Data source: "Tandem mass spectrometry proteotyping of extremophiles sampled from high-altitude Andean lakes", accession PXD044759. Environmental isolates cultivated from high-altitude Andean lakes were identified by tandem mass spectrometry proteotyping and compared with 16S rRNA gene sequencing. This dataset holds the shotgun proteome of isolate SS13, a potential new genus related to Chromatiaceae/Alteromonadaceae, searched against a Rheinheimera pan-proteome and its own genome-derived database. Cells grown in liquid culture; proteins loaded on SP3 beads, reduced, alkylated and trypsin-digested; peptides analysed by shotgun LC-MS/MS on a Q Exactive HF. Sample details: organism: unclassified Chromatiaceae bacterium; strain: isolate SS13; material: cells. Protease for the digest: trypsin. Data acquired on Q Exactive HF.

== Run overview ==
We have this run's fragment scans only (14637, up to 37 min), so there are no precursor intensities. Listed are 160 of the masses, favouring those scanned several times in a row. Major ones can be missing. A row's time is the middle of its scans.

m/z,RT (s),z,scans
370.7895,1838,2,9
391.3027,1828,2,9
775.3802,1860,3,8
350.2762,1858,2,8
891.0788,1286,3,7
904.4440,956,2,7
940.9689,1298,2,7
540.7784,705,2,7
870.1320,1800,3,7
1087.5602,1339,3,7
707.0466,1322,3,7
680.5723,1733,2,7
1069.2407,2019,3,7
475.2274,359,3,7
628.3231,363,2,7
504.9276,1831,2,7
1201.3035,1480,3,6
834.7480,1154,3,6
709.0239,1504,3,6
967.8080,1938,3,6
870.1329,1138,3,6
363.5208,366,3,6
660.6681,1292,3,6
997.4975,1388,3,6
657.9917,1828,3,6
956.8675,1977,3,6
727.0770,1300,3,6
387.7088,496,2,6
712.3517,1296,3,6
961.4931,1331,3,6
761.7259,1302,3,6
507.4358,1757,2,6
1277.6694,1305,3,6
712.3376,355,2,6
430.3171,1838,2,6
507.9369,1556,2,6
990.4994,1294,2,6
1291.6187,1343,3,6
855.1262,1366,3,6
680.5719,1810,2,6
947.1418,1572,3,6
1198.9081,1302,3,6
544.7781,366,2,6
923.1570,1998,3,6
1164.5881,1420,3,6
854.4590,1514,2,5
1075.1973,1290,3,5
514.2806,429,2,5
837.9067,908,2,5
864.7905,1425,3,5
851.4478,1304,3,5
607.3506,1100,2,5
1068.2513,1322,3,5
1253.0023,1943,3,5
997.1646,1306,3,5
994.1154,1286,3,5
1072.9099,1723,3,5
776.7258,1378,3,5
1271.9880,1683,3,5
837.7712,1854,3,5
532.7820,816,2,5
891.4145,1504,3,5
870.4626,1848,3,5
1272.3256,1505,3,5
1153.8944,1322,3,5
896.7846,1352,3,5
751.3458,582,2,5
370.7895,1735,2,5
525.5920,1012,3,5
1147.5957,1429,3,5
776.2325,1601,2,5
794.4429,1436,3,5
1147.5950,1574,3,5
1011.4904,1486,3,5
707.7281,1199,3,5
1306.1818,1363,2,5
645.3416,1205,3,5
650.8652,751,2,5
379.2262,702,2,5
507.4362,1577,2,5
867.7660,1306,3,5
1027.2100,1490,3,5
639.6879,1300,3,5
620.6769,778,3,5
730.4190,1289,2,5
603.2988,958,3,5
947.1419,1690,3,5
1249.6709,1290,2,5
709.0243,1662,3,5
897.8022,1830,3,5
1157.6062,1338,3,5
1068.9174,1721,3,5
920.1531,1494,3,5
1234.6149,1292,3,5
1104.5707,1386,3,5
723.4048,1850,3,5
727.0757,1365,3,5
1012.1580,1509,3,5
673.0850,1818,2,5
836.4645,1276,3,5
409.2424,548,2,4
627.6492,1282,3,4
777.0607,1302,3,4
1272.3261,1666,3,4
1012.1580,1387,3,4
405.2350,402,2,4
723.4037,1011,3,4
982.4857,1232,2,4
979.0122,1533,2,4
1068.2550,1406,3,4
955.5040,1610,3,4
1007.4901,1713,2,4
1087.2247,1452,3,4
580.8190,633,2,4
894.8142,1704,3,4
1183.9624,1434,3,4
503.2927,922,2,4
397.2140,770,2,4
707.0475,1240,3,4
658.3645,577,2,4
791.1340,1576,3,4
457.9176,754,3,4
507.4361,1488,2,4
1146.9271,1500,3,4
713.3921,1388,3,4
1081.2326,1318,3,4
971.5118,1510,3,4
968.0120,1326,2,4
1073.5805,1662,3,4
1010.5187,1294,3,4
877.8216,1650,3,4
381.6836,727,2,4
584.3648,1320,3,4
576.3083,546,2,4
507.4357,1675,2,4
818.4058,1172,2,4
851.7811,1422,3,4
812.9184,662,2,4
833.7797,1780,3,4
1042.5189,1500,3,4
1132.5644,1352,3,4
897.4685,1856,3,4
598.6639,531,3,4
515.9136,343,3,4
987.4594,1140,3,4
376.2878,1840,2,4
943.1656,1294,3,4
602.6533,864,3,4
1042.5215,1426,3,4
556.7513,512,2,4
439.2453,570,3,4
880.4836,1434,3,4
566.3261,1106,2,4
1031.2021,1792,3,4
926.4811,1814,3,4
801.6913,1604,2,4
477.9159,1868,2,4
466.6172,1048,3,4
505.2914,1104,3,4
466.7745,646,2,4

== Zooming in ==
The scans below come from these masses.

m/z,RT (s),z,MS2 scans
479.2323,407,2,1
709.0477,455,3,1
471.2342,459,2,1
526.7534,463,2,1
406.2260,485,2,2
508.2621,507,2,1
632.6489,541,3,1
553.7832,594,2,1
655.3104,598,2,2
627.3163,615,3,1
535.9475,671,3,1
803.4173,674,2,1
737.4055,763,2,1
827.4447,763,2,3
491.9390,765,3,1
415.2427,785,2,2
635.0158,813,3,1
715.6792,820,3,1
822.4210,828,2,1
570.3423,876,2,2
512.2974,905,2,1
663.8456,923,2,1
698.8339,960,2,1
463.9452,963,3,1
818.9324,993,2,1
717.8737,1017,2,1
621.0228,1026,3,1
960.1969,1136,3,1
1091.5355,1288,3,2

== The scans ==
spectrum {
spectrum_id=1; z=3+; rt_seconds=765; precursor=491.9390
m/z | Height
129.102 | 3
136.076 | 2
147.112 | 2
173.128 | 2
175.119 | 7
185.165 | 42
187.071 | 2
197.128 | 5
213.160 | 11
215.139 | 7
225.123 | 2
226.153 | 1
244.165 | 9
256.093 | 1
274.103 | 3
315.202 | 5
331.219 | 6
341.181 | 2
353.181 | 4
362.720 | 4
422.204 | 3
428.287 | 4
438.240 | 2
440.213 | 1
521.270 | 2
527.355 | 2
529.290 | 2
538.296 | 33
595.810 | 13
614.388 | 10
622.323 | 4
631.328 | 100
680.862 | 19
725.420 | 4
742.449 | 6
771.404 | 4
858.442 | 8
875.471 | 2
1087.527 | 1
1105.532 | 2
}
Rank 1: LVADSISSQLERR (very strong, 99%)
Fragment annotation: 175.119 y1 | 331.219 y2 | 875.471 y7 | 438.240 y7 2+ | 538.296 y9 2+ | 595.810 y10 2+ | 631.328 y11 2+ | 680.862 y12 2+ | 213.160 b2 | 771.404 y6-NH3 | 858.442 y7-NH3 | 529.290 y9-H2O 2+ | 622.323 y11-H2O 2+ | 185.165 a2 | 187.071 AD internal | 256.093 ADS-H2O internal | 274.103 ADS internal

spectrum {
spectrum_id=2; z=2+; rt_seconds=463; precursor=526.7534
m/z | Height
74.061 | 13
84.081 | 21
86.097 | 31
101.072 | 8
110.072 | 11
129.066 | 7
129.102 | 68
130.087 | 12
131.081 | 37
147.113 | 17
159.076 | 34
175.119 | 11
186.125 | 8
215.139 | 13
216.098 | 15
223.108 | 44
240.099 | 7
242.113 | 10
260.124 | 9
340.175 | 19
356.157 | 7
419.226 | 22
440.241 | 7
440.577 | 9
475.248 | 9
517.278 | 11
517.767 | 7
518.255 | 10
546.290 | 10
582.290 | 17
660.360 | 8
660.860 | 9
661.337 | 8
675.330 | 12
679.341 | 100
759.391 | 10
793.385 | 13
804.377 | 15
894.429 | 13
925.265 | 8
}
Rank 1: SATNPYGQSK (very strong, 99%)
Fragment annotation: 147.113 y1 | 419.226 y4 | 582.290 y5 | 679.341 y6 | 340.175 y6 2+ | 793.385 y7 | 894.429 y8 | 159.076 b2 | 260.124 b3 | 129.102 y1-H2O | 130.087 y1-NH3 | 661.337 y6-H2O | 242.113 b3-H2O | 356.157 b4-H2O | 131.081 a2 | 216.098 TN internal | 74.061 immonium T | 84.081 immonium K-NH3 | 101.072 immonium Q

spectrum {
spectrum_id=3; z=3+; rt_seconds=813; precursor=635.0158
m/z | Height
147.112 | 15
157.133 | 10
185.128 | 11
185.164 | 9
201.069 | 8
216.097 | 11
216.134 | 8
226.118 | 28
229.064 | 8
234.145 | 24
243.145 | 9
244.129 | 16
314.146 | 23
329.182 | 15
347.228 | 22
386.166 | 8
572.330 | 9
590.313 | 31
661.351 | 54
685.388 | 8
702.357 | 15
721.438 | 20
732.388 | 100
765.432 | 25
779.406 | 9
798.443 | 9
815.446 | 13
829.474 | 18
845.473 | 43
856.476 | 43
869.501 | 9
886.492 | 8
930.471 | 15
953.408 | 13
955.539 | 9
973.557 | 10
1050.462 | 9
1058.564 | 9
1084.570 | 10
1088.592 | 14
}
Rank 1: MNKSQLIDKIAAGADISK (very strong, 99%)
Fragment annotation: 147.112 y1 | 234.145 y2 | 347.228 y3 | 590.313 y6 | 661.351 y7 | 732.388 y8 | 845.473 y9 | 973.557 y10 | 1088.592 y11 | 765.432 y15 2+ | 829.474 y16 2+ | 886.492 y17 2+ | 702.357 b6 | 815.446 b7 | 930.471 b8 | 1058.564 b9 | 216.134 y2-H2O | 229.064 b2-NH3 | 157.133 IA-CO internal | 185.128 IA internal | 216.097 SQ internal | 243.145 NK internal | 244.129 DK internal | 329.182 SQL internal

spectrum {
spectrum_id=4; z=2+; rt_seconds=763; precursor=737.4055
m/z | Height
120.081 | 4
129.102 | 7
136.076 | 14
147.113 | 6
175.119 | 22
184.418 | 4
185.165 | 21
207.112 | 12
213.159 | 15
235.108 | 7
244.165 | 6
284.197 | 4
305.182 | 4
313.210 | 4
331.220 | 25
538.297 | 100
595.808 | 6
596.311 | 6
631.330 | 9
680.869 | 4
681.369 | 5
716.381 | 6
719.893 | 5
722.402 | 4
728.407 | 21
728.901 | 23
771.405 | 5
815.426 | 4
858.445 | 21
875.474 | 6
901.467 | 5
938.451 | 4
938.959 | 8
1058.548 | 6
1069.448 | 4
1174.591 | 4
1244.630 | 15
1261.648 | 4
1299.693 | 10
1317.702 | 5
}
Same neutral mass as scan 1, at another charge and at about the same time. Recurring here: that scan's b2, y1, y2, y7, y9 2+, y10 2+, y11 2+ and y12 2+.
Rank 1: LVADSISSQLERR (very strong, 99%)
Fragment annotation: 175.119 y1 | 331.220 y2 | 875.474 y7 | 538.297 y9 2+ | 595.808 y10 2+ | 1261.648 y11 | 631.330 y11 2+ | 680.869 y12 2+ | 213.159 b2 | 284.197 b3 | 901.467 b9 | 1299.693 b12 | 313.210 y2-H2O | 771.405 y6-NH3 | 858.445 y7-NH3 | 1058.548 y9-NH3 | 1244.630 y11-NH3 | 185.165 a2 | 728.407 prec-H2O 2+ | 728.901 prec-NH3 2+ | 596.311 y10 2+ M+1 | 681.369 y12 2+ M+1

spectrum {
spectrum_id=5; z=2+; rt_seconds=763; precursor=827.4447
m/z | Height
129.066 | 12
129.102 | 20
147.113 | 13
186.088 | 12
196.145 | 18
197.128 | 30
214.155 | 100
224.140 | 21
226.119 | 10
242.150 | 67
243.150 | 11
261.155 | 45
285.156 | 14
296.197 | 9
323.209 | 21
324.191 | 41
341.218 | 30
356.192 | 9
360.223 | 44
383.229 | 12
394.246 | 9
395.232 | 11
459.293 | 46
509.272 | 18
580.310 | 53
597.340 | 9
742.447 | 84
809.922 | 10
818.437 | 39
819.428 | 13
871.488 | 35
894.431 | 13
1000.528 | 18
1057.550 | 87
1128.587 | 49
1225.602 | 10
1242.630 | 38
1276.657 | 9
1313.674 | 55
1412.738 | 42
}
Rank 1: QIVANAGEEPSVVVNK (very strong, 99%)
Fragment annotation: 147.113 y1 | 261.155 y2 | 360.223 y3 | 459.293 y4 | 742.447 y7 | 871.488 y8 | 1000.528 y9 | 1057.550 y10 | 1128.587 y11 | 1242.630 y12 | 1313.674 y13 | 1412.738 y14 | 242.150 b2 | 341.218 b3 | 597.340 b6 | 129.102 y1-H2O | 1225.602 y12-NH3 | 224.140 b2-H2O | 323.209 b3-H2O | 324.191 b3-NH3 | 394.246 b4-H2O | 395.232 b4-NH3 | 509.272 b5-NH3 | 580.310 b6-NH3 | 894.431 b9-H2O | 1276.657 b13-H2O | 214.155 a2 | 818.437 prec-H2O 2+ | 129.066 AG internal | 186.088 AN internal | 285.156 VAN internal | 356.192 VANA internal | 383.229 PSVV internal

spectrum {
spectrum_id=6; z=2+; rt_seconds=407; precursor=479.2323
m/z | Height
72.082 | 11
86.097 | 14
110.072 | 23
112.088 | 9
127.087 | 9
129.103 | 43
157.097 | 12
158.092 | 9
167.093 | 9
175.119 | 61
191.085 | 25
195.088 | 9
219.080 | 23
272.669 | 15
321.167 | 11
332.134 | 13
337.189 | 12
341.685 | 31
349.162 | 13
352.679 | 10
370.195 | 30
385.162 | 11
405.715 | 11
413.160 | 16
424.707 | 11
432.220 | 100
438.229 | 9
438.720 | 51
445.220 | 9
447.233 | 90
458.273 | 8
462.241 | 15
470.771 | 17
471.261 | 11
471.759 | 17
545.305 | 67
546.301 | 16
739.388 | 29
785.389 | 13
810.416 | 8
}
Rank 1: M(ox)AGHLGAER (very strong, 99%)
Fragment annotation: 175.119 y1 | 432.220 y4 | 545.305 y5 | 341.685 y6 2+ | 739.388 y7 | 370.195 y7 2+ | 810.416 y8 | 405.715 y8 2+ | 219.080 b2 | 413.160 b4 | 158.092 y1-NH3 | 349.162 b4-CH4SO | 191.085 a2 | 447.233 prec-CH4SO 2+ | 167.093 GH-CO internal | 195.088 GH internal | 86.097 immonium L/I | 110.072 immonium H | 112.088 immonium R-NH3

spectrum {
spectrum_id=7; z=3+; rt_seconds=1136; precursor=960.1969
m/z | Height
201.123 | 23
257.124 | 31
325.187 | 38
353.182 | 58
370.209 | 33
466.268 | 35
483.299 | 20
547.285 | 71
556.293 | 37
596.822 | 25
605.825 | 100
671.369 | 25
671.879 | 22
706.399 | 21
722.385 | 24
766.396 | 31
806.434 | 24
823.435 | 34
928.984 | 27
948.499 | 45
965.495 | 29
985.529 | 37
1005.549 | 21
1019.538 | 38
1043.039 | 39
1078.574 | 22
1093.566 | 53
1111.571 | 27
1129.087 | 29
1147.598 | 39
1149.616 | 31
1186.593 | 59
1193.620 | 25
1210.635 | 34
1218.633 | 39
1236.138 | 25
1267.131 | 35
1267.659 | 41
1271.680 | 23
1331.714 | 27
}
Rank 1: QQILQQTSTTVLAQANQRPQAALSLLG (weak, 60%)
Fragment annotation: 257.124 b2 | 370.209 b3 | 483.299 b4 | 1005.549 b18 2+ | 353.182 b3-NH3 | 466.268 b4-NH3 | 722.385 b6-NH3 | 823.435 b7-NH3 | 1111.571 b10-H2O | 1210.635 b11-H2O

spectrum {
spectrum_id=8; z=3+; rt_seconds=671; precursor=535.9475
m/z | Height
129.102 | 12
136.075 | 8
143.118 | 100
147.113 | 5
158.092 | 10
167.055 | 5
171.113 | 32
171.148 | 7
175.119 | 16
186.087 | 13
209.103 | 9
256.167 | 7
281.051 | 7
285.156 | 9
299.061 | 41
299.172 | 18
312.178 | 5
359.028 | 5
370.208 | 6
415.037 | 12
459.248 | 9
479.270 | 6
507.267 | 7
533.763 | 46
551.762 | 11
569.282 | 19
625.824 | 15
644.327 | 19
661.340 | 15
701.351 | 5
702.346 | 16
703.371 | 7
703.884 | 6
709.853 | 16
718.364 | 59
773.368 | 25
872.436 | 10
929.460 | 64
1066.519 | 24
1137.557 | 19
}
Rank 1: AVNALAHGVEGQFHR (very strong, 99%)
Fragment annotation: 175.119 y1 | 312.178 y2 | 459.248 y3 | 644.327 y5 | 773.368 y6 | 872.436 y7 | 929.460 y8 | 1066.519 y9 | 533.763 y9 2+ | 1137.557 y10 | 569.282 y10 2+ | 625.824 y11 2+ | 661.340 y12 2+ | 718.364 y13 2+ | 171.113 b2 | 285.156 b3 | 158.092 y1-NH3 | 709.853 y13-NH3 2+ | 143.118 a2 | 186.087 NA internal | 209.103 AH internal | 256.167 ALA internal | 299.172 NAL internal | 370.208 NALA internal

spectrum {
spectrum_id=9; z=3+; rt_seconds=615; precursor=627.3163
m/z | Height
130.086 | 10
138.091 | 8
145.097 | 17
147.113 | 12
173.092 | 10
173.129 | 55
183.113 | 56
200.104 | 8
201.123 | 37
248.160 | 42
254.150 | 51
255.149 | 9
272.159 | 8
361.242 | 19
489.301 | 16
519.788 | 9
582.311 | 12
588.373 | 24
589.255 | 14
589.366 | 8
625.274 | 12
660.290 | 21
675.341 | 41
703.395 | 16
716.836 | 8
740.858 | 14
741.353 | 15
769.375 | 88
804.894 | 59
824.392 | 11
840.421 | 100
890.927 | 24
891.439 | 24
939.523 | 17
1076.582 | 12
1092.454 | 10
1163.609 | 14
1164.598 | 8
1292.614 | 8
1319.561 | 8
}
Rank 1: VTAAGMGESHVHDVQITK (very strong, 99%)
Fragment annotation: 147.113 y1 | 248.160 y2 | 361.242 y3 | 489.301 y4 | 588.373 y5 | 703.395 y6 | 939.523 y8 | 1076.582 y9 | 1163.609 y10 | 582.311 y10 2+ | 675.341 y12 2+ | 740.858 y13 2+ | 769.375 y14 2+ | 804.894 y15 2+ | 840.421 y16 2+ | 890.927 y17 2+ | 201.123 b2 | 272.159 b3 | 130.086 y1-NH3 | 183.113 b2-H2O | 254.150 b3-H2O | 173.129 a2 | 145.097 TA-CO internal | 173.092 TA internal | 200.104 AAG internal | 741.353 y13 2+ M+1

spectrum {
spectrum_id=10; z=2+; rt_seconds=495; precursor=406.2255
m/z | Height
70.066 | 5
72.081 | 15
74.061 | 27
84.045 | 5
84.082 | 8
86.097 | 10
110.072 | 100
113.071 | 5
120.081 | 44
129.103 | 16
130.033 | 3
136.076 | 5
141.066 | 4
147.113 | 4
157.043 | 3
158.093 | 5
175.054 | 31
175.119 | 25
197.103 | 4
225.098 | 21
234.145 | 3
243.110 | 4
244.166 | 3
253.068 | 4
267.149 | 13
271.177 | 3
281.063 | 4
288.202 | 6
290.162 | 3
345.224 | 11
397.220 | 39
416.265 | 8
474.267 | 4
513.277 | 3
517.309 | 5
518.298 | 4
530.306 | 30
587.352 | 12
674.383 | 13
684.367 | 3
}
Rank 1: HSEIGLR (strong, 85%)
Fragment annotation: 175.119 y1 | 288.202 y2 | 345.224 y3 | 587.352 y5 | 674.383 y6 | 225.098 b2 | 158.093 y1-NH3 | 271.177 y2-NH3 | 197.103 a2 | 397.220 prec-H2O 2+ | 84.045 immonium E-H2O | 86.097 immonium L/I | 110.072 immonium H

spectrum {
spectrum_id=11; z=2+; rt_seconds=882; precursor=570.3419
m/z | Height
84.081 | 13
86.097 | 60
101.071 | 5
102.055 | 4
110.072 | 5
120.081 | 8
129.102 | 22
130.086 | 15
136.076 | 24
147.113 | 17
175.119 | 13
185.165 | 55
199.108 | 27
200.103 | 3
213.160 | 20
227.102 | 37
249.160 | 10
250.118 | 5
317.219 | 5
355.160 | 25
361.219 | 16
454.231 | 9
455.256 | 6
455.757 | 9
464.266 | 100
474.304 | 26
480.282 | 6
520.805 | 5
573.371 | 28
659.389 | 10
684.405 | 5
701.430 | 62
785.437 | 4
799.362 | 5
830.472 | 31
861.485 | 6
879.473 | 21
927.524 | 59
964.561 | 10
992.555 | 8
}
Rank 1: VLPEQVISVR (very strong, 99%)
Fragment annotation: 175.119 y1 | 361.219 y3 | 474.304 y4 | 573.371 y5 | 701.430 y6 | 830.472 y7 | 927.524 y8 | 464.266 y8 2+ | 520.805 y9 2+ | 213.160 b2 | 684.405 y6-NH3 | 455.256 y8-H2O 2+ | 455.757 y8-NH3 2+ | 185.165 a2 | 199.108 PE-CO internal | 227.102 PE internal | 355.160 PEQ internal | 454.231 PEQV internal | 86.097 immonium L/I | 101.071 immonium Q | 102.055 immonium E

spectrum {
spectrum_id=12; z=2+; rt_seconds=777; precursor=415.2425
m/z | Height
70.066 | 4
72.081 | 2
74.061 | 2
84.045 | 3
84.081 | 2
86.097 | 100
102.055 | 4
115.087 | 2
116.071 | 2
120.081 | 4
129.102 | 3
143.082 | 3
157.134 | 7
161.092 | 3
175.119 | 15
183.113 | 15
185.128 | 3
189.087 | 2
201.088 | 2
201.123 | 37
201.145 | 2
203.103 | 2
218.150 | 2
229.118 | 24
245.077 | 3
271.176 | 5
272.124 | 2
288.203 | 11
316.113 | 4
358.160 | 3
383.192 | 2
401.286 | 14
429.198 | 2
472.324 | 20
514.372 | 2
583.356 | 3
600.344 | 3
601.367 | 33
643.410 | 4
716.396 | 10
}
Rank 1: LDEAILR (strong, 85%)
Fragment annotation: 175.119 y1 | 288.203 y2 | 401.286 y3 | 472.324 y4 | 601.367 y5 | 716.396 y6 | 229.118 b2 | 358.160 b3 | 429.198 b4 | 271.176 y2-NH3 | 583.356 y5-H2O | 201.123 a2 | 157.134 AI-CO internal | 185.128 AI internal | 201.088 EA internal | 245.077 DE internal | 316.113 DEA internal | 84.045 immonium E-H2O | 86.097 immonium L/I | 102.055 immonium E

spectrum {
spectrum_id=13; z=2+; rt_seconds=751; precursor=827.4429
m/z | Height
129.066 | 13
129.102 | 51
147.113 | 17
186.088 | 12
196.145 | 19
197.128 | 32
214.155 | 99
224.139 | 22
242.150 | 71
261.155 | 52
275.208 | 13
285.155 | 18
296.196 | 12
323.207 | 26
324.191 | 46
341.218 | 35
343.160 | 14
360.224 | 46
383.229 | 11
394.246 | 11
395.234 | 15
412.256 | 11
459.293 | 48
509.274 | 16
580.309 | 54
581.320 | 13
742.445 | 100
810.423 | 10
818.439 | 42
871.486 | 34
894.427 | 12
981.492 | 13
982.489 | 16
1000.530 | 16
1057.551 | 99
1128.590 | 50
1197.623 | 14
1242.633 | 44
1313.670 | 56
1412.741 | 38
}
The same precursor as scan 5 and at about the same time. Recurring here: that scan's y7, y8, y9, y10, y11, y12, y13 and y14.
Rank 1: QIVANAGEEPSVVVNK (very strong, 99%)
Fragment annotation: 147.113 y1 | 261.155 y2 | 360.224 y3 | 459.293 y4 | 742.445 y7 | 871.486 y8 | 1000.530 y9 | 1057.551 y10 | 1128.590 y11 | 1242.633 y12 | 1313.670 y13 | 1412.741 y14 | 242.150 b2 | 341.218 b3 | 412.256 b4 | 129.102 y1-H2O | 224.139 b2-H2O | 323.207 b3-H2O | 324.191 b3-NH3 | 394.246 b4-H2O | 509.274 b5-NH3 | 580.309 b6-NH3 | 894.427 b9-H2O | 214.155 a2 | 818.439 prec-H2O 2+ | 129.066 AG internal | 186.088 AN internal | 285.155 VAN internal | 383.229 PSVV internal

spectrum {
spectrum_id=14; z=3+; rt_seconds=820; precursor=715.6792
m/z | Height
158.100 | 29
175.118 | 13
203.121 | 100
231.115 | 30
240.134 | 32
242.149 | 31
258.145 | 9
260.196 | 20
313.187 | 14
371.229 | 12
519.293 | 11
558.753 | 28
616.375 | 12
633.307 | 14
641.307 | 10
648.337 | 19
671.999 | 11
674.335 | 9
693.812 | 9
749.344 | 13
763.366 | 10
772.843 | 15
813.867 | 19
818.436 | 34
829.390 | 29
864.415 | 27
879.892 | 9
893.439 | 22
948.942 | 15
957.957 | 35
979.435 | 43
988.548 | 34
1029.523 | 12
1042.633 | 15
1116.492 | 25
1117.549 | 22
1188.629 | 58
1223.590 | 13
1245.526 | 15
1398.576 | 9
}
Rank 1: MVEKLDAIEHDTDEMQIK (very strong, 99%)
Fragment annotation: 260.196 y2 | 519.293 y4 | 648.337 y5 | 763.366 y6 | 864.415 y7 | 979.435 y8 | 1116.492 y9 | 558.753 y9 2+ | 1245.526 y10 | 772.843 y13 2+ | 829.390 y14 2+ | 893.439 y15 2+ | 957.957 y16 2+ | 671.999 y17 3+ | 231.115 b2 | 1029.523 b9 | 641.307 b11 2+ | 749.344 b13 2+ | 813.867 b14 2+ | 371.229 y3-NH3 | 948.942 y16-H2O 2+ | 203.121 a2 | 240.134 EK-H2O internal | 242.149 QI internal | 258.145 EK internal

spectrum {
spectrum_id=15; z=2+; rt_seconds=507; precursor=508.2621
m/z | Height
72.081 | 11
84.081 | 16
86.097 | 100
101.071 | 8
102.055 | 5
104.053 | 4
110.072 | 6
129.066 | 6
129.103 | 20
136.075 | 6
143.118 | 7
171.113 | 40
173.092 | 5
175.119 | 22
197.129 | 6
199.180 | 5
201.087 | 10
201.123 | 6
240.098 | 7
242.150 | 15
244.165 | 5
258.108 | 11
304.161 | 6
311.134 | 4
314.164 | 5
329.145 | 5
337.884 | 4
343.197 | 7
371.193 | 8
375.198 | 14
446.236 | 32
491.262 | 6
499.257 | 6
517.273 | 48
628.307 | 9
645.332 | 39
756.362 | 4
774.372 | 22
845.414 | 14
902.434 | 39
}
Rank 1: IGAEQAAAER (very strong, 99%)
Fragment annotation: 175.119 y1 | 304.161 y2 | 375.198 y3 | 446.236 y4 | 517.273 y5 | 645.332 y6 | 774.372 y7 | 845.414 y8 | 902.434 y9 | 171.113 b2 | 242.150 b3 | 371.193 b4 | 628.307 y6-NH3 | 314.164 y6-H2O 2+ | 756.362 y7-H2O | 143.118 a2 | 343.197 a4 | 129.066 GA internal | 173.092 AE-CO internal | 201.087 AE internal | 240.098 EQ-H2O internal | 258.108 EQ internal | 311.134 AEQ-H2O internal | 329.145 AEQ internal | 86.097 immonium L/I | 101.071 immonium Q | 102.055 immonium E

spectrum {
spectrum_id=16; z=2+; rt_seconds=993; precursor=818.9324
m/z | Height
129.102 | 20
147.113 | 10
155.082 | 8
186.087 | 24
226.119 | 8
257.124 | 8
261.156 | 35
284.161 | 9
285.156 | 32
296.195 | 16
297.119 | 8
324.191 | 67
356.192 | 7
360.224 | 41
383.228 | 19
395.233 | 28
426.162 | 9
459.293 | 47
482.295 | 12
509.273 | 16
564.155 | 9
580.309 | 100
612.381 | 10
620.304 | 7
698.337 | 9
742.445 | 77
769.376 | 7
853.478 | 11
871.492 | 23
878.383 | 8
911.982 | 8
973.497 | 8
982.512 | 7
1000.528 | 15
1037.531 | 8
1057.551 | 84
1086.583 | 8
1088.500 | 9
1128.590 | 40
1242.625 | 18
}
Relative to scan 13, this peptide measures about 17.02 Da lighter. The peaks in common include scan 13's y3, y4, y7, y8, y9, y10, y11 and y12. Moved by the same mass: scan 13's b3 to 324.191, b4 to 395.233.
Rank 1: (pyro)-QIVANAGEEPSVVVNK (very strong, 99%)
Fragment annotation: 147.113 y1 | 261.156 y2 | 360.224 y3 | 459.293 y4 | 742.445 y7 | 871.492 y8 | 1000.528 y9 | 1057.551 y10 | 1128.590 y11 | 1242.625 y12 | 324.191 b3 | 395.233 b4 | 509.273 b5 | 580.309 b6 | 129.102 y1-H2O | 853.478 y8-H2O | 982.512 y9-H2O | 620.304 b7-NH3 | 878.383 b9-NH3 | 296.195 a3 | 186.087 AN internal | 257.124 ANA internal | 284.161 PSV internal | 285.156 VAN internal | 356.192 VANA internal | 383.228 PSVV internal | 482.295 PSVVV internal

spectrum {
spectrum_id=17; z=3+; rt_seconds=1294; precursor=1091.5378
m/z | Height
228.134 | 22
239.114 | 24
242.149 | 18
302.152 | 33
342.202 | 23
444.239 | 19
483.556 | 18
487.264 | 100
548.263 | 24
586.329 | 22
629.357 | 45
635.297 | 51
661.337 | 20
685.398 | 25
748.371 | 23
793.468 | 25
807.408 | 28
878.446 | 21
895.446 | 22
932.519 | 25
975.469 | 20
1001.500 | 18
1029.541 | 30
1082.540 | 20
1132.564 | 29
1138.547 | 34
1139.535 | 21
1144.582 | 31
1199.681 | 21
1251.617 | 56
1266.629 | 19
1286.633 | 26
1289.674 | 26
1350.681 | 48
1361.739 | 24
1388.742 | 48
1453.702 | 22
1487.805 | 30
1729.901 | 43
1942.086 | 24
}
Rank 1: AMVIWEGQFGDFANGAQVVIDQFLSSGEQK isolated at M+1 (moderate, 65%); alternatively AMVIWEGQFGDFAN(deam)GAQVVIDQFLSSGEQK (very weak, 20%)
Fragment annotation for the leading candidate: 548.263 y5 | 635.297 y6 | 748.371 y7 | 895.446 y8 | 1251.617 y11 | 1350.681 y12 | 302.152 b3

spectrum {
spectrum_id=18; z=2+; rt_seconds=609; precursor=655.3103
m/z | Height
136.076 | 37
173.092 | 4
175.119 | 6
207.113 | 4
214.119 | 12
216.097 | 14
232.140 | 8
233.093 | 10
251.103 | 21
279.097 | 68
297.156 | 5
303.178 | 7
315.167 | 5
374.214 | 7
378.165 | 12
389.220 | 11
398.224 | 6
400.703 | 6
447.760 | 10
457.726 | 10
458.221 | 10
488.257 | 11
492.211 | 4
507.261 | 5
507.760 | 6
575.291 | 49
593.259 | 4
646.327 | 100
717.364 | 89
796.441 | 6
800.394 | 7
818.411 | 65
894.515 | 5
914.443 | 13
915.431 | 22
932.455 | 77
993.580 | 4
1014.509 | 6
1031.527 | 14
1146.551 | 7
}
Rank 1: YDVNTAASNAAGR (very strong, 99%)
Fragment annotation: 175.119 y1 | 232.140 y2 | 303.178 y3 | 374.214 y4 | 488.257 y5 | 575.291 y6 | 646.327 y7 | 717.364 y8 | 818.411 y9 | 932.455 y10 | 1031.527 y11 | 1146.551 y12 | 279.097 b2 | 378.165 b3 | 492.211 b4 | 593.259 b5 | 800.394 y9-H2O | 400.703 y9-H2O 2+ | 914.443 y10-H2O | 915.431 y10-NH3 | 457.726 y10-H2O 2+ | 458.221 y10-NH3 2+ | 507.261 y11-H2O 2+ | 251.103 a2 | 173.092 TA internal | 214.119 VN internal | 216.097 NT internal | 297.156 VNT-H2O internal | 315.167 VNT internal | 136.076 immonium Y | 507.760 y11-H2O 2+ M+1

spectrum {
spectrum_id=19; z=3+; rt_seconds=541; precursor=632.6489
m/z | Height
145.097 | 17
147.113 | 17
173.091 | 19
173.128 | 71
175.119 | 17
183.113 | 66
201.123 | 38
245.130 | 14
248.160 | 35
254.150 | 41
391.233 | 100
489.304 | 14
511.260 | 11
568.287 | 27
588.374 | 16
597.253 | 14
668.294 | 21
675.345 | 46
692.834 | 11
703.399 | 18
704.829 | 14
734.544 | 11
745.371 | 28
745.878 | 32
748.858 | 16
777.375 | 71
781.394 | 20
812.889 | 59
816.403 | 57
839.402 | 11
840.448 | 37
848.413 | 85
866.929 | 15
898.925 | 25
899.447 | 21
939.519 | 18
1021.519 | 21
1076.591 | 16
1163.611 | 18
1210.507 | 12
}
Relative to scan 9, this peptide measures about 16.00 Da heavier. Recurring here: scan 9's y2, y4, y5, y6, y8, y9, y10 and y12 2+. Shifted by that mass, divided by the ion's charge: that scan's y13 2+ to 748.858, y14 2+ to 777.375, y15 2+ to 812.889, y16 2+ to 848.413, y17 2+ to 898.925.
Rank 1: VTAAGM(ox)GESHVHDVQITK (very strong, 99%)
Fragment annotation: 147.113 y1 | 248.160 y2 | 489.304 y4 | 588.374 y5 | 703.399 y6 | 840.448 y7 | 939.519 y8 | 1076.591 y9 | 1163.611 y10 | 675.345 y12 2+ | 748.858 y13 2+ | 777.375 y14 2+ | 812.889 y15 2+ | 848.413 y16 2+ | 898.925 y17 2+ | 201.123 b2 | 745.371 y14-CH4SO 2+ | 839.402 y16-H2O 2+ | 866.929 y17-CH4SO 2+ | 183.113 b2-H2O | 254.150 b3-H2O | 173.128 a2 | 145.097 TA-CO internal | 173.091 TA internal | 745.878 y14-CH4SO 2+ M+1

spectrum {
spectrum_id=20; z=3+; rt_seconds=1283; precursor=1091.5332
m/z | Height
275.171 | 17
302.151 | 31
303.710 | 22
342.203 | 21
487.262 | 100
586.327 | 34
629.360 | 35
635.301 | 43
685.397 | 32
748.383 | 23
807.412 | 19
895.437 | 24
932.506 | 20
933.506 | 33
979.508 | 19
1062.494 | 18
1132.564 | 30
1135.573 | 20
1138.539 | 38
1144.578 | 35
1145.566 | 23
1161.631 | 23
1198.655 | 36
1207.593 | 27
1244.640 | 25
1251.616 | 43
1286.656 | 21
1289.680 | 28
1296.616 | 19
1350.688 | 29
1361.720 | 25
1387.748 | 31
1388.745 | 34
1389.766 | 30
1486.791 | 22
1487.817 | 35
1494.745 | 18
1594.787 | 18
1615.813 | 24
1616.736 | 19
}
Rank 1: AMVIWEGQFGDFANGAQVVIDQFLSSGEQK isolated at M+1 (moderate, 70%); alternatively AMVIWEGQFGDFAN(deam)GAQVVIDQFLSSGEQK (very weak, 20%)
Fragment annotation for the leading candidate: 275.171 y2 | 635.301 y6 | 748.383 y7 | 895.437 y8 | 1138.539 y10 | 1251.616 y11 | 1350.688 y12 | 302.151 b3 | 1062.494 b9

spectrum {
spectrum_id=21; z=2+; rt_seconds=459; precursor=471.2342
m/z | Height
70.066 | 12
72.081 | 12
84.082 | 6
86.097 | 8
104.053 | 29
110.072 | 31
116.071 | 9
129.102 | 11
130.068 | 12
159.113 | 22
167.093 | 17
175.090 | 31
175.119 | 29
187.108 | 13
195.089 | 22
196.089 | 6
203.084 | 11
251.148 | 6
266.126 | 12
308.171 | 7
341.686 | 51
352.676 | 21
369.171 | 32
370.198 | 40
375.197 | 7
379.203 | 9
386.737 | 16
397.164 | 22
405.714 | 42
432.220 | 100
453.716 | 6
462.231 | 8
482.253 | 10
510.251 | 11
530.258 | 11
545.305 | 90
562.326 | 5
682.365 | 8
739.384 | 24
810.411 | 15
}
Against scan 6, this peptide measures about 16.00 Da lighter. Shared peaks include scan 6's y1, y4, y5, y6 2+, y7, y7 2+, y8 and y8 2+. Moved by the same mass: that scan's b2 to 203.084, b4 to 397.164.
Rank 1: MAGHLGAER (very strong, 99%)
Fragment annotation: 175.119 y1 | 375.197 y3 | 432.220 y4 | 545.305 y5 | 682.365 y6 | 341.686 y6 2+ | 739.384 y7 | 370.198 y7 2+ | 810.411 y8 | 405.714 y8 2+ | 203.084 b2 | 397.164 b4 | 510.251 b5 | 175.090 a2 | 369.171 a4 | 482.253 a5 | 462.231 prec-H2O 2+ | 167.093 GH-CO internal | 195.089 GH internal | 251.148 HL internal | 266.126 AGH internal | 308.171 GHL internal | 86.097 immonium L/I | 104.053 immonium M | 110.072 immonium H | 196.089 GH internal M+1

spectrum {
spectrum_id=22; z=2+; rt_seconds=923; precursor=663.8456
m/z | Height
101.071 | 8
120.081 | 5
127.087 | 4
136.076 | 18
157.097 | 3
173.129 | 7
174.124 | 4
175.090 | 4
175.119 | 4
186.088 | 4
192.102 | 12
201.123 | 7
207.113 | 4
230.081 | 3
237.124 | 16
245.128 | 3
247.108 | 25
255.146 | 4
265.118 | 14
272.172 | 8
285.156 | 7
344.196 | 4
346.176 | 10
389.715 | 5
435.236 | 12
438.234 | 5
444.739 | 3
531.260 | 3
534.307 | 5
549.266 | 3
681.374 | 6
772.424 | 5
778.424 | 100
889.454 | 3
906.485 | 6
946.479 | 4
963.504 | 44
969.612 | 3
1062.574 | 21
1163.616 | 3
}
Rank 1: YTVGQPFVYPR (very strong, 99%)
Fragment annotation: 175.119 y1 | 272.172 y2 | 435.236 y3 | 534.307 y4 | 681.374 y5 | 778.424 y6 | 389.715 y6 2+ | 906.485 y7 | 963.504 y8 | 1062.574 y9 | 1163.616 y10 | 265.118 b2 | 549.266 b5 | 255.146 y2-NH3 | 889.454 y7-NH3 | 946.479 y8-NH3 | 247.108 b2-H2O | 346.176 b3-H2O | 531.260 b5-H2O | 237.124 a2 | 157.097 VG internal | 173.129 TV-CO internal | 186.088 GQ internal | 201.123 TV internal | 245.128 PF internal | 285.156 VGQ internal | 344.196 PFV internal | 101.071 immonium Q | 120.081 immonium F | 136.076 immonium Y

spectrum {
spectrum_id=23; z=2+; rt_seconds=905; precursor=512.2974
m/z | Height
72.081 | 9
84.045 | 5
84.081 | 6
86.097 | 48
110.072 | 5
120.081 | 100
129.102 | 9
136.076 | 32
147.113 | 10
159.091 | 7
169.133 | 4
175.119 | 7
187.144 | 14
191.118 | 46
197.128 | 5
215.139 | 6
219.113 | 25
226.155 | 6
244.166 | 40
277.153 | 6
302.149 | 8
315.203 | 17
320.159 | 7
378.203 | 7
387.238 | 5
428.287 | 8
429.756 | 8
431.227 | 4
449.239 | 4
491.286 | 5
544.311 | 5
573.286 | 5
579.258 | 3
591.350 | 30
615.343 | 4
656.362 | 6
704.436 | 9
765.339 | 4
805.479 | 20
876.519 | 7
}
Rank 1: FATIYLAPK (very strong, 99%)
Fragment annotation: 147.113 y1 | 244.166 y2 | 315.203 y3 | 428.287 y4 | 591.350 y5 | 704.436 y6 | 805.479 y7 | 876.519 y8 | 219.113 b2 | 320.159 b3 | 129.102 y1-H2O | 226.155 y2-H2O | 429.756 y8-H2O 2+ | 302.149 b3-H2O | 191.118 a2 | 187.144 TI-CO internal | 197.128 TI-H2O internal | 215.139 TI internal | 277.153 IY internal | 378.203 TIY internal | 449.239 ATIY internal | 491.286 TIYL internal | 84.081 immonium K-NH3 | 86.097 immonium L/I | 120.081 immonium F | 136.076 immonium Y

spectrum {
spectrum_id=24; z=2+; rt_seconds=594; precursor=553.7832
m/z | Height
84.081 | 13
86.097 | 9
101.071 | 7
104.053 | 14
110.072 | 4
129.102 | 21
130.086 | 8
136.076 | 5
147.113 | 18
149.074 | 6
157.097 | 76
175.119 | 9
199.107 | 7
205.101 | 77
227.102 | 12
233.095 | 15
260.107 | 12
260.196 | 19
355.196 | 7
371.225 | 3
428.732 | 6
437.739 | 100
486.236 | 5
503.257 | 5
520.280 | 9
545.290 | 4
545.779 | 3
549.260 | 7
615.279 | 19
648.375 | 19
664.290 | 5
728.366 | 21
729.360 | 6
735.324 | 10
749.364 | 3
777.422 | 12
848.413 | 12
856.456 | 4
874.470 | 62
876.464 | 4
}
Rank 1: TMPEKMEIK (very strong, 98%)
Fragment annotation: 147.113 y1 | 260.196 y2 | 520.280 y4 | 648.375 y5 | 777.422 y6 | 874.470 y7 | 437.739 y7 2+ | 503.257 y8 2+ | 233.095 b2 | 129.102 y1-H2O | 130.086 y1-NH3 | 371.225 y3-H2O | 856.456 y7-H2O | 428.732 y7-H2O 2+ | 205.101 a2 | 199.107 PE-CO internal | 227.102 PE internal | 355.196 PEK internal | 486.236 MPEK internal | 615.279 PEKME internal | 728.366 PEKMEI internal | 84.081 immonium K-NH3 | 86.097 immonium L/I | 104.053 immonium M

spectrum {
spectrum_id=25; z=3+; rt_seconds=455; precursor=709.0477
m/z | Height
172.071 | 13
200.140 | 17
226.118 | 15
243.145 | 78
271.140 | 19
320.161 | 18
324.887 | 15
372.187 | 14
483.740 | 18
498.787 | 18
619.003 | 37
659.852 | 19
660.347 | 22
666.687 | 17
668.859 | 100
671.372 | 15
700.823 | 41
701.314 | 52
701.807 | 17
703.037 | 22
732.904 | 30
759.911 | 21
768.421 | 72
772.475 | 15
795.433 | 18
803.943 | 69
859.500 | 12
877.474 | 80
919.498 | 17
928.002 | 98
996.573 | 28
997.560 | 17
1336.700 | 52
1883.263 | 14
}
Rank 1: GGGVTFAAKPQDHSQKVNRK (very strong, 99%)
Fragment annotation: 772.475 y6 | 859.500 y7 | 996.573 y8 | 498.787 y8 2+ | 1336.700 y11 | 668.859 y11 2+ | 732.904 y12 2+ | 768.421 y13 2+ | 803.943 y14 2+ | 877.474 y15 2+ | 928.002 y16 2+ | 172.071 b3 | 271.140 b4 | 372.187 b5 | 659.852 y11-H2O 2+ | 660.347 y11-NH3 2+ | 759.911 y13-NH3 2+ | 795.433 y14-NH3 2+ | 919.498 y16-NH3 2+ | 243.145 a4 | 703.037 prec-H2O 3+ | 200.140 AK internal | 226.118 PQ internal | 320.161 TFA internal

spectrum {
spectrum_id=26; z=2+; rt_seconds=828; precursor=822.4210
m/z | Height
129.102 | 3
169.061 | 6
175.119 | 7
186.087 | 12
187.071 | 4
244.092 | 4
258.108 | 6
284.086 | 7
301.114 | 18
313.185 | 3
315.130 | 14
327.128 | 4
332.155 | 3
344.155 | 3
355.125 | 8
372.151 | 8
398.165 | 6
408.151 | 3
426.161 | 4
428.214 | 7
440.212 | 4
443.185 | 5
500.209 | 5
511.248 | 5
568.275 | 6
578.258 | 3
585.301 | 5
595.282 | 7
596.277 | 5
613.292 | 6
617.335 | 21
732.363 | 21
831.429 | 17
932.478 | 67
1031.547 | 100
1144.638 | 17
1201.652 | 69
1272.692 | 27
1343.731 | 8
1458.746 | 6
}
Rank 1: GQDAAGIVTVDNNTLR (very strong, 99%)
Fragment annotation: 175.119 y1 | 617.335 y5 | 732.363 y6 | 831.429 y7 | 932.478 y8 | 1031.547 y9 | 1144.638 y10 | 1201.652 y11 | 1272.692 y12 | 1343.731 y13 | 1458.746 y14 | 186.087 b2 | 301.114 b3 | 372.151 b4 | 443.185 b5 | 500.209 b6 | 613.292 b7 | 169.061 b2-NH3 | 284.086 b3-NH3 | 355.125 b4-NH3 | 426.161 b5-NH3 | 595.282 b7-H2O | 344.155 a4 | 585.301 a7 | 187.071 DA internal | 244.092 QD internal | 258.108 DAA internal | 313.185 AAGI internal | 315.130 QDA internal

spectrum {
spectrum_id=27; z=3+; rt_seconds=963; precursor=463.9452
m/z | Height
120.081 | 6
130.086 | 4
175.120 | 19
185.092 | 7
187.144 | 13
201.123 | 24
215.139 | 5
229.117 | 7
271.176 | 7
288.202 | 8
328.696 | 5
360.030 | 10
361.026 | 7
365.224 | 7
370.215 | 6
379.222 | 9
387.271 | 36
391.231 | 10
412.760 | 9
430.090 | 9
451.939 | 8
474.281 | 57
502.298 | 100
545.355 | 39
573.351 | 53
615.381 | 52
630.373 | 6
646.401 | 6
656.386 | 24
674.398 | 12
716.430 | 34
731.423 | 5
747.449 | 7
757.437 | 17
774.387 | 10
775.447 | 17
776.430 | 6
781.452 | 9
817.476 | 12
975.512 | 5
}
Rank 1: RLFGVTTLDVIR (very strong, 99%)
Fragment annotation: 175.120 y1 | 288.202 y2 | 387.271 y3 | 502.298 y4 | 615.381 y5 | 716.430 y6 | 817.476 y7 | 474.281 b4 | 573.351 b5 | 674.398 b6 | 775.447 b7 | 271.176 y2-NH3 | 656.386 b6-H2O | 328.696 b6-H2O 2+ | 757.437 b7-H2O | 379.222 b7-H2O 2+ | 545.355 a5 | 646.401 a6 | 747.449 a7 | 187.144 TL-CO internal | 201.123 VT internal | 215.139 TL internal | 229.117 LD internal | 120.081 immonium F

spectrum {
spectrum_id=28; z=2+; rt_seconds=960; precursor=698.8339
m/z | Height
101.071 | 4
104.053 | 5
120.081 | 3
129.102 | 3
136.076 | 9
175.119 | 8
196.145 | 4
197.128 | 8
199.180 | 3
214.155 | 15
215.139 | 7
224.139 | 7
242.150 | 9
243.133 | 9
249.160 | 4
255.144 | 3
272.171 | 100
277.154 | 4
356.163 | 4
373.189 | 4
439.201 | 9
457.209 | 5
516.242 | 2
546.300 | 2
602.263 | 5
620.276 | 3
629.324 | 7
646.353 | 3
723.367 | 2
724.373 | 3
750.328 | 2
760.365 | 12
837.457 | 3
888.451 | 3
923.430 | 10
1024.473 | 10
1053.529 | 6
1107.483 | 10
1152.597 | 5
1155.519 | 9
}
Rank 1: QLMTYMIEDPR (very strong, 99%)
Fragment annotation: 175.119 y1 | 272.171 y2 | 516.242 y4 | 629.324 y5 | 760.365 y6 | 923.430 y7 | 1024.473 y8 | 1155.519 y9 | 242.150 b2 | 373.189 b3 | 255.144 y2-NH3 | 224.139 b2-H2O | 356.163 b3-NH3 | 457.209 b4-NH3 | 620.276 b5-NH3 | 750.328 b6-H2O | 1107.483 b9-H2O | 101.071 a1 | 214.155 a2 | 215.139 IE-CO internal | 243.133 IE internal | 104.053 immonium M | 136.076 immonium Y

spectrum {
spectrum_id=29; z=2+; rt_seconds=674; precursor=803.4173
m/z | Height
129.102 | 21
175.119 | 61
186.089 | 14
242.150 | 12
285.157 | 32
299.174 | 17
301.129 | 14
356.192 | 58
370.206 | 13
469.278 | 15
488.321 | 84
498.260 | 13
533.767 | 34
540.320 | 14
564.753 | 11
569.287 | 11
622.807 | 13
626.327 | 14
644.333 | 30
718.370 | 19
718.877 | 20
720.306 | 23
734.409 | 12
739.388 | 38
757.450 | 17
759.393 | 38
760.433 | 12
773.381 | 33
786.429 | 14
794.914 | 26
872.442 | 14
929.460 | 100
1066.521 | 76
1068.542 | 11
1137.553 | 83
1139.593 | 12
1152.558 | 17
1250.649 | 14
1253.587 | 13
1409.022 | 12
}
Same neutral mass as scan 8, at another charge and at about the same time. Recurring here: scan 8's y6, y7, y8, y9, y9 2+, y10, y10 2+ and y13 2+.
Rank 1: AVNALAHGVEGQFHR (very strong, 99%)
Fragment annotation: 175.119 y1 | 644.333 y5 | 773.381 y6 | 872.442 y7 | 929.460 y8 | 1066.521 y9 | 533.767 y9 2+ | 1137.553 y10 | 569.287 y10 2+ | 1250.649 y11 | 718.370 y13 2+ | 285.157 b3 | 356.192 b4 | 469.278 b5 | 540.320 b6 | 734.409 b8 | 759.393 y14-NH3 2+ | 794.914 prec-NH3 2+ | 186.089 NA internal | 299.174 NAL internal | 718.877 y13 2+ M+1

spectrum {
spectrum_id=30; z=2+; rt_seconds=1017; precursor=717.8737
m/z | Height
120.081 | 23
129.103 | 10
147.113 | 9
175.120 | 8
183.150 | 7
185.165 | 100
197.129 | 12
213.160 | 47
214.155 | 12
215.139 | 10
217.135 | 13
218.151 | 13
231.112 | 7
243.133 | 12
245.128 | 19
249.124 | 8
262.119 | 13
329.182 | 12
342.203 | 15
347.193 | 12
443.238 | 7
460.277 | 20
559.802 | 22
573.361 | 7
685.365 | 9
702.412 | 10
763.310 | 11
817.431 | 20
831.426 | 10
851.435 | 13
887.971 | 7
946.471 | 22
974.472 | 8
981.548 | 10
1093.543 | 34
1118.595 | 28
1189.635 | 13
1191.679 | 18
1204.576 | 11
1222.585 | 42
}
Rank 1: VIEFEDEIIEAK (very strong, 99%)
Fragment annotation: 147.113 y1 | 218.151 y2 | 347.193 y3 | 460.277 y4 | 573.361 y5 | 817.431 y7 | 946.471 y8 | 1093.543 y9 | 1222.585 y10 | 213.160 b2 | 342.203 b3 | 129.103 y1-H2O | 329.182 y3-H2O | 1204.576 y10-H2O | 185.165 a2 | 215.139 IE-CO internal | 243.133 IE internal | 120.081 immonium F

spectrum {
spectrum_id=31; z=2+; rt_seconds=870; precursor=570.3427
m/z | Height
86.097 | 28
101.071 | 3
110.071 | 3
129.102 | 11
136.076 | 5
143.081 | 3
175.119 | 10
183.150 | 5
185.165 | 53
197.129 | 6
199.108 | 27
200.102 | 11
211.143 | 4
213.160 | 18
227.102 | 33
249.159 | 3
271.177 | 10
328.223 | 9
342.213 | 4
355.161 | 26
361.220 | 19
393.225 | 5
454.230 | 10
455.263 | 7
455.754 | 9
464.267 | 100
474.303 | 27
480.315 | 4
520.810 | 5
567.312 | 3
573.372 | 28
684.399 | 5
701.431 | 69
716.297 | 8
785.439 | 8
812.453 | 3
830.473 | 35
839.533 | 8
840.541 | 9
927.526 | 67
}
Same precursor as scan 11 and at about the same time. The peaks in common include scan 11's y3, y4, y5, y6, y7, y8, y8 2+ and y9 2+.
Rank 1: VLPEQVISVR (very strong, 99%)
Fragment annotation: 175.119 y1 | 361.220 y3 | 474.303 y4 | 573.372 y5 | 701.431 y6 | 830.473 y7 | 927.526 y8 | 464.267 y8 2+ | 520.810 y9 2+ | 213.160 b2 | 567.312 b5 | 684.399 y6-NH3 | 342.213 y6-H2O 2+ | 455.263 y8-H2O 2+ | 455.754 y8-NH3 2+ | 185.165 a2 | 183.150 LP-CO internal | 199.108 PE-CO internal | 211.143 LP internal | 227.102 PE internal | 355.161 PEQ internal | 454.230 PEQV internal | 86.097 immonium L/I | 101.071 immonium Q

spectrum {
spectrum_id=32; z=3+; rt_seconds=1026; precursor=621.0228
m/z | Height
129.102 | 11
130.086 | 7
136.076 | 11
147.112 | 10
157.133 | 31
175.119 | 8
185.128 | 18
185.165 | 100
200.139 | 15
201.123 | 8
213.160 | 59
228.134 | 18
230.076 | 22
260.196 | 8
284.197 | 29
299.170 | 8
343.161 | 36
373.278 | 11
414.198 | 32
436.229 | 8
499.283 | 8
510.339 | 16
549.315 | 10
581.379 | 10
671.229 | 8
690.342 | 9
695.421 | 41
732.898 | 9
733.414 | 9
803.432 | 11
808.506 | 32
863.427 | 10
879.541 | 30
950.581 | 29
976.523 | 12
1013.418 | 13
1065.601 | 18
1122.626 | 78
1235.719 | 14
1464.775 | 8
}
Rank 1: IVAINDLGDAAINAHLLK (very strong, 99%)
Fragment annotation: 147.112 y1 | 260.196 y2 | 373.278 y3 | 510.339 y4 | 581.379 y5 | 695.421 y6 | 808.506 y7 | 879.541 y8 | 950.581 y9 | 1065.601 y10 | 1122.626 y11 | 1235.719 y12 | 1464.775 y14 | 732.898 y14 2+ | 213.160 b2 | 284.197 b3 | 129.102 y1-H2O | 130.086 y1-NH3 | 185.165 a2 | 157.133 AI-CO internal | 185.128 AI internal | 200.139 IN-CO internal | 228.134 IN internal | 230.076 ND internal | 299.170 AIN internal | 343.161 IND internal | 414.198 AIND internal | 436.229 INAH internal

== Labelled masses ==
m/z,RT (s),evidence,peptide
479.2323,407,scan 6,M(ox)AGHLGAER
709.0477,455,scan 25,GGGVTFAAKPQDHSQKVNRK
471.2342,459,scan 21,MAGHLGAER
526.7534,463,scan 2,SATNPYGQSK
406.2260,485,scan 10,HSEIGLR
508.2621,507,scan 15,IGAEQAAAER
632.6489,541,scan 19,VTAAGM(ox)GESHVHDVQITK
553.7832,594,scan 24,TMPEKMEIK
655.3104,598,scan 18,YDVNTAASNAAGR
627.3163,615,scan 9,VTAAGMGESHVHDVQITK
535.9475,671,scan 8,AVNALAHGVEGQFHR
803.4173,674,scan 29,AVNALAHGVEGQFHR
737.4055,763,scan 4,LVADSISSQLERR
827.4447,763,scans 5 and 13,QIVANAGEEPSVVVNK
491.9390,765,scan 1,LVADSISSQLERR
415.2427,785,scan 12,LDEAILR
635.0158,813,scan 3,MNKSQLIDKIAAGADISK
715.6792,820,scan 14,MVEKLDAIEHDTDEMQIK
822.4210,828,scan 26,GQDAAGIVTVDNNTLR
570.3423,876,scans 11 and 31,VLPEQVISVR
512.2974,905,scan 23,FATIYLAPK
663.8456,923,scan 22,YTVGQPFVYPR
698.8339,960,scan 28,QLMTYMIEDPR
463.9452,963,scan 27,RLFGVTTLDVIR
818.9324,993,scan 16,(pyro)-QIVANAGEEPSVVVNK
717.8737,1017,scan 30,VIEFEDEIIEAK
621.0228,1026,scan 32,IVAINDLGDAAINAHLLK
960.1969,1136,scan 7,QQILQQTSTTVLAQANQRPQAALSLLG (uncertain)
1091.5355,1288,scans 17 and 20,AMVIWEGQFGDFANGAQVVIDQFLSSGEQK isolated at M+1 (uncertain)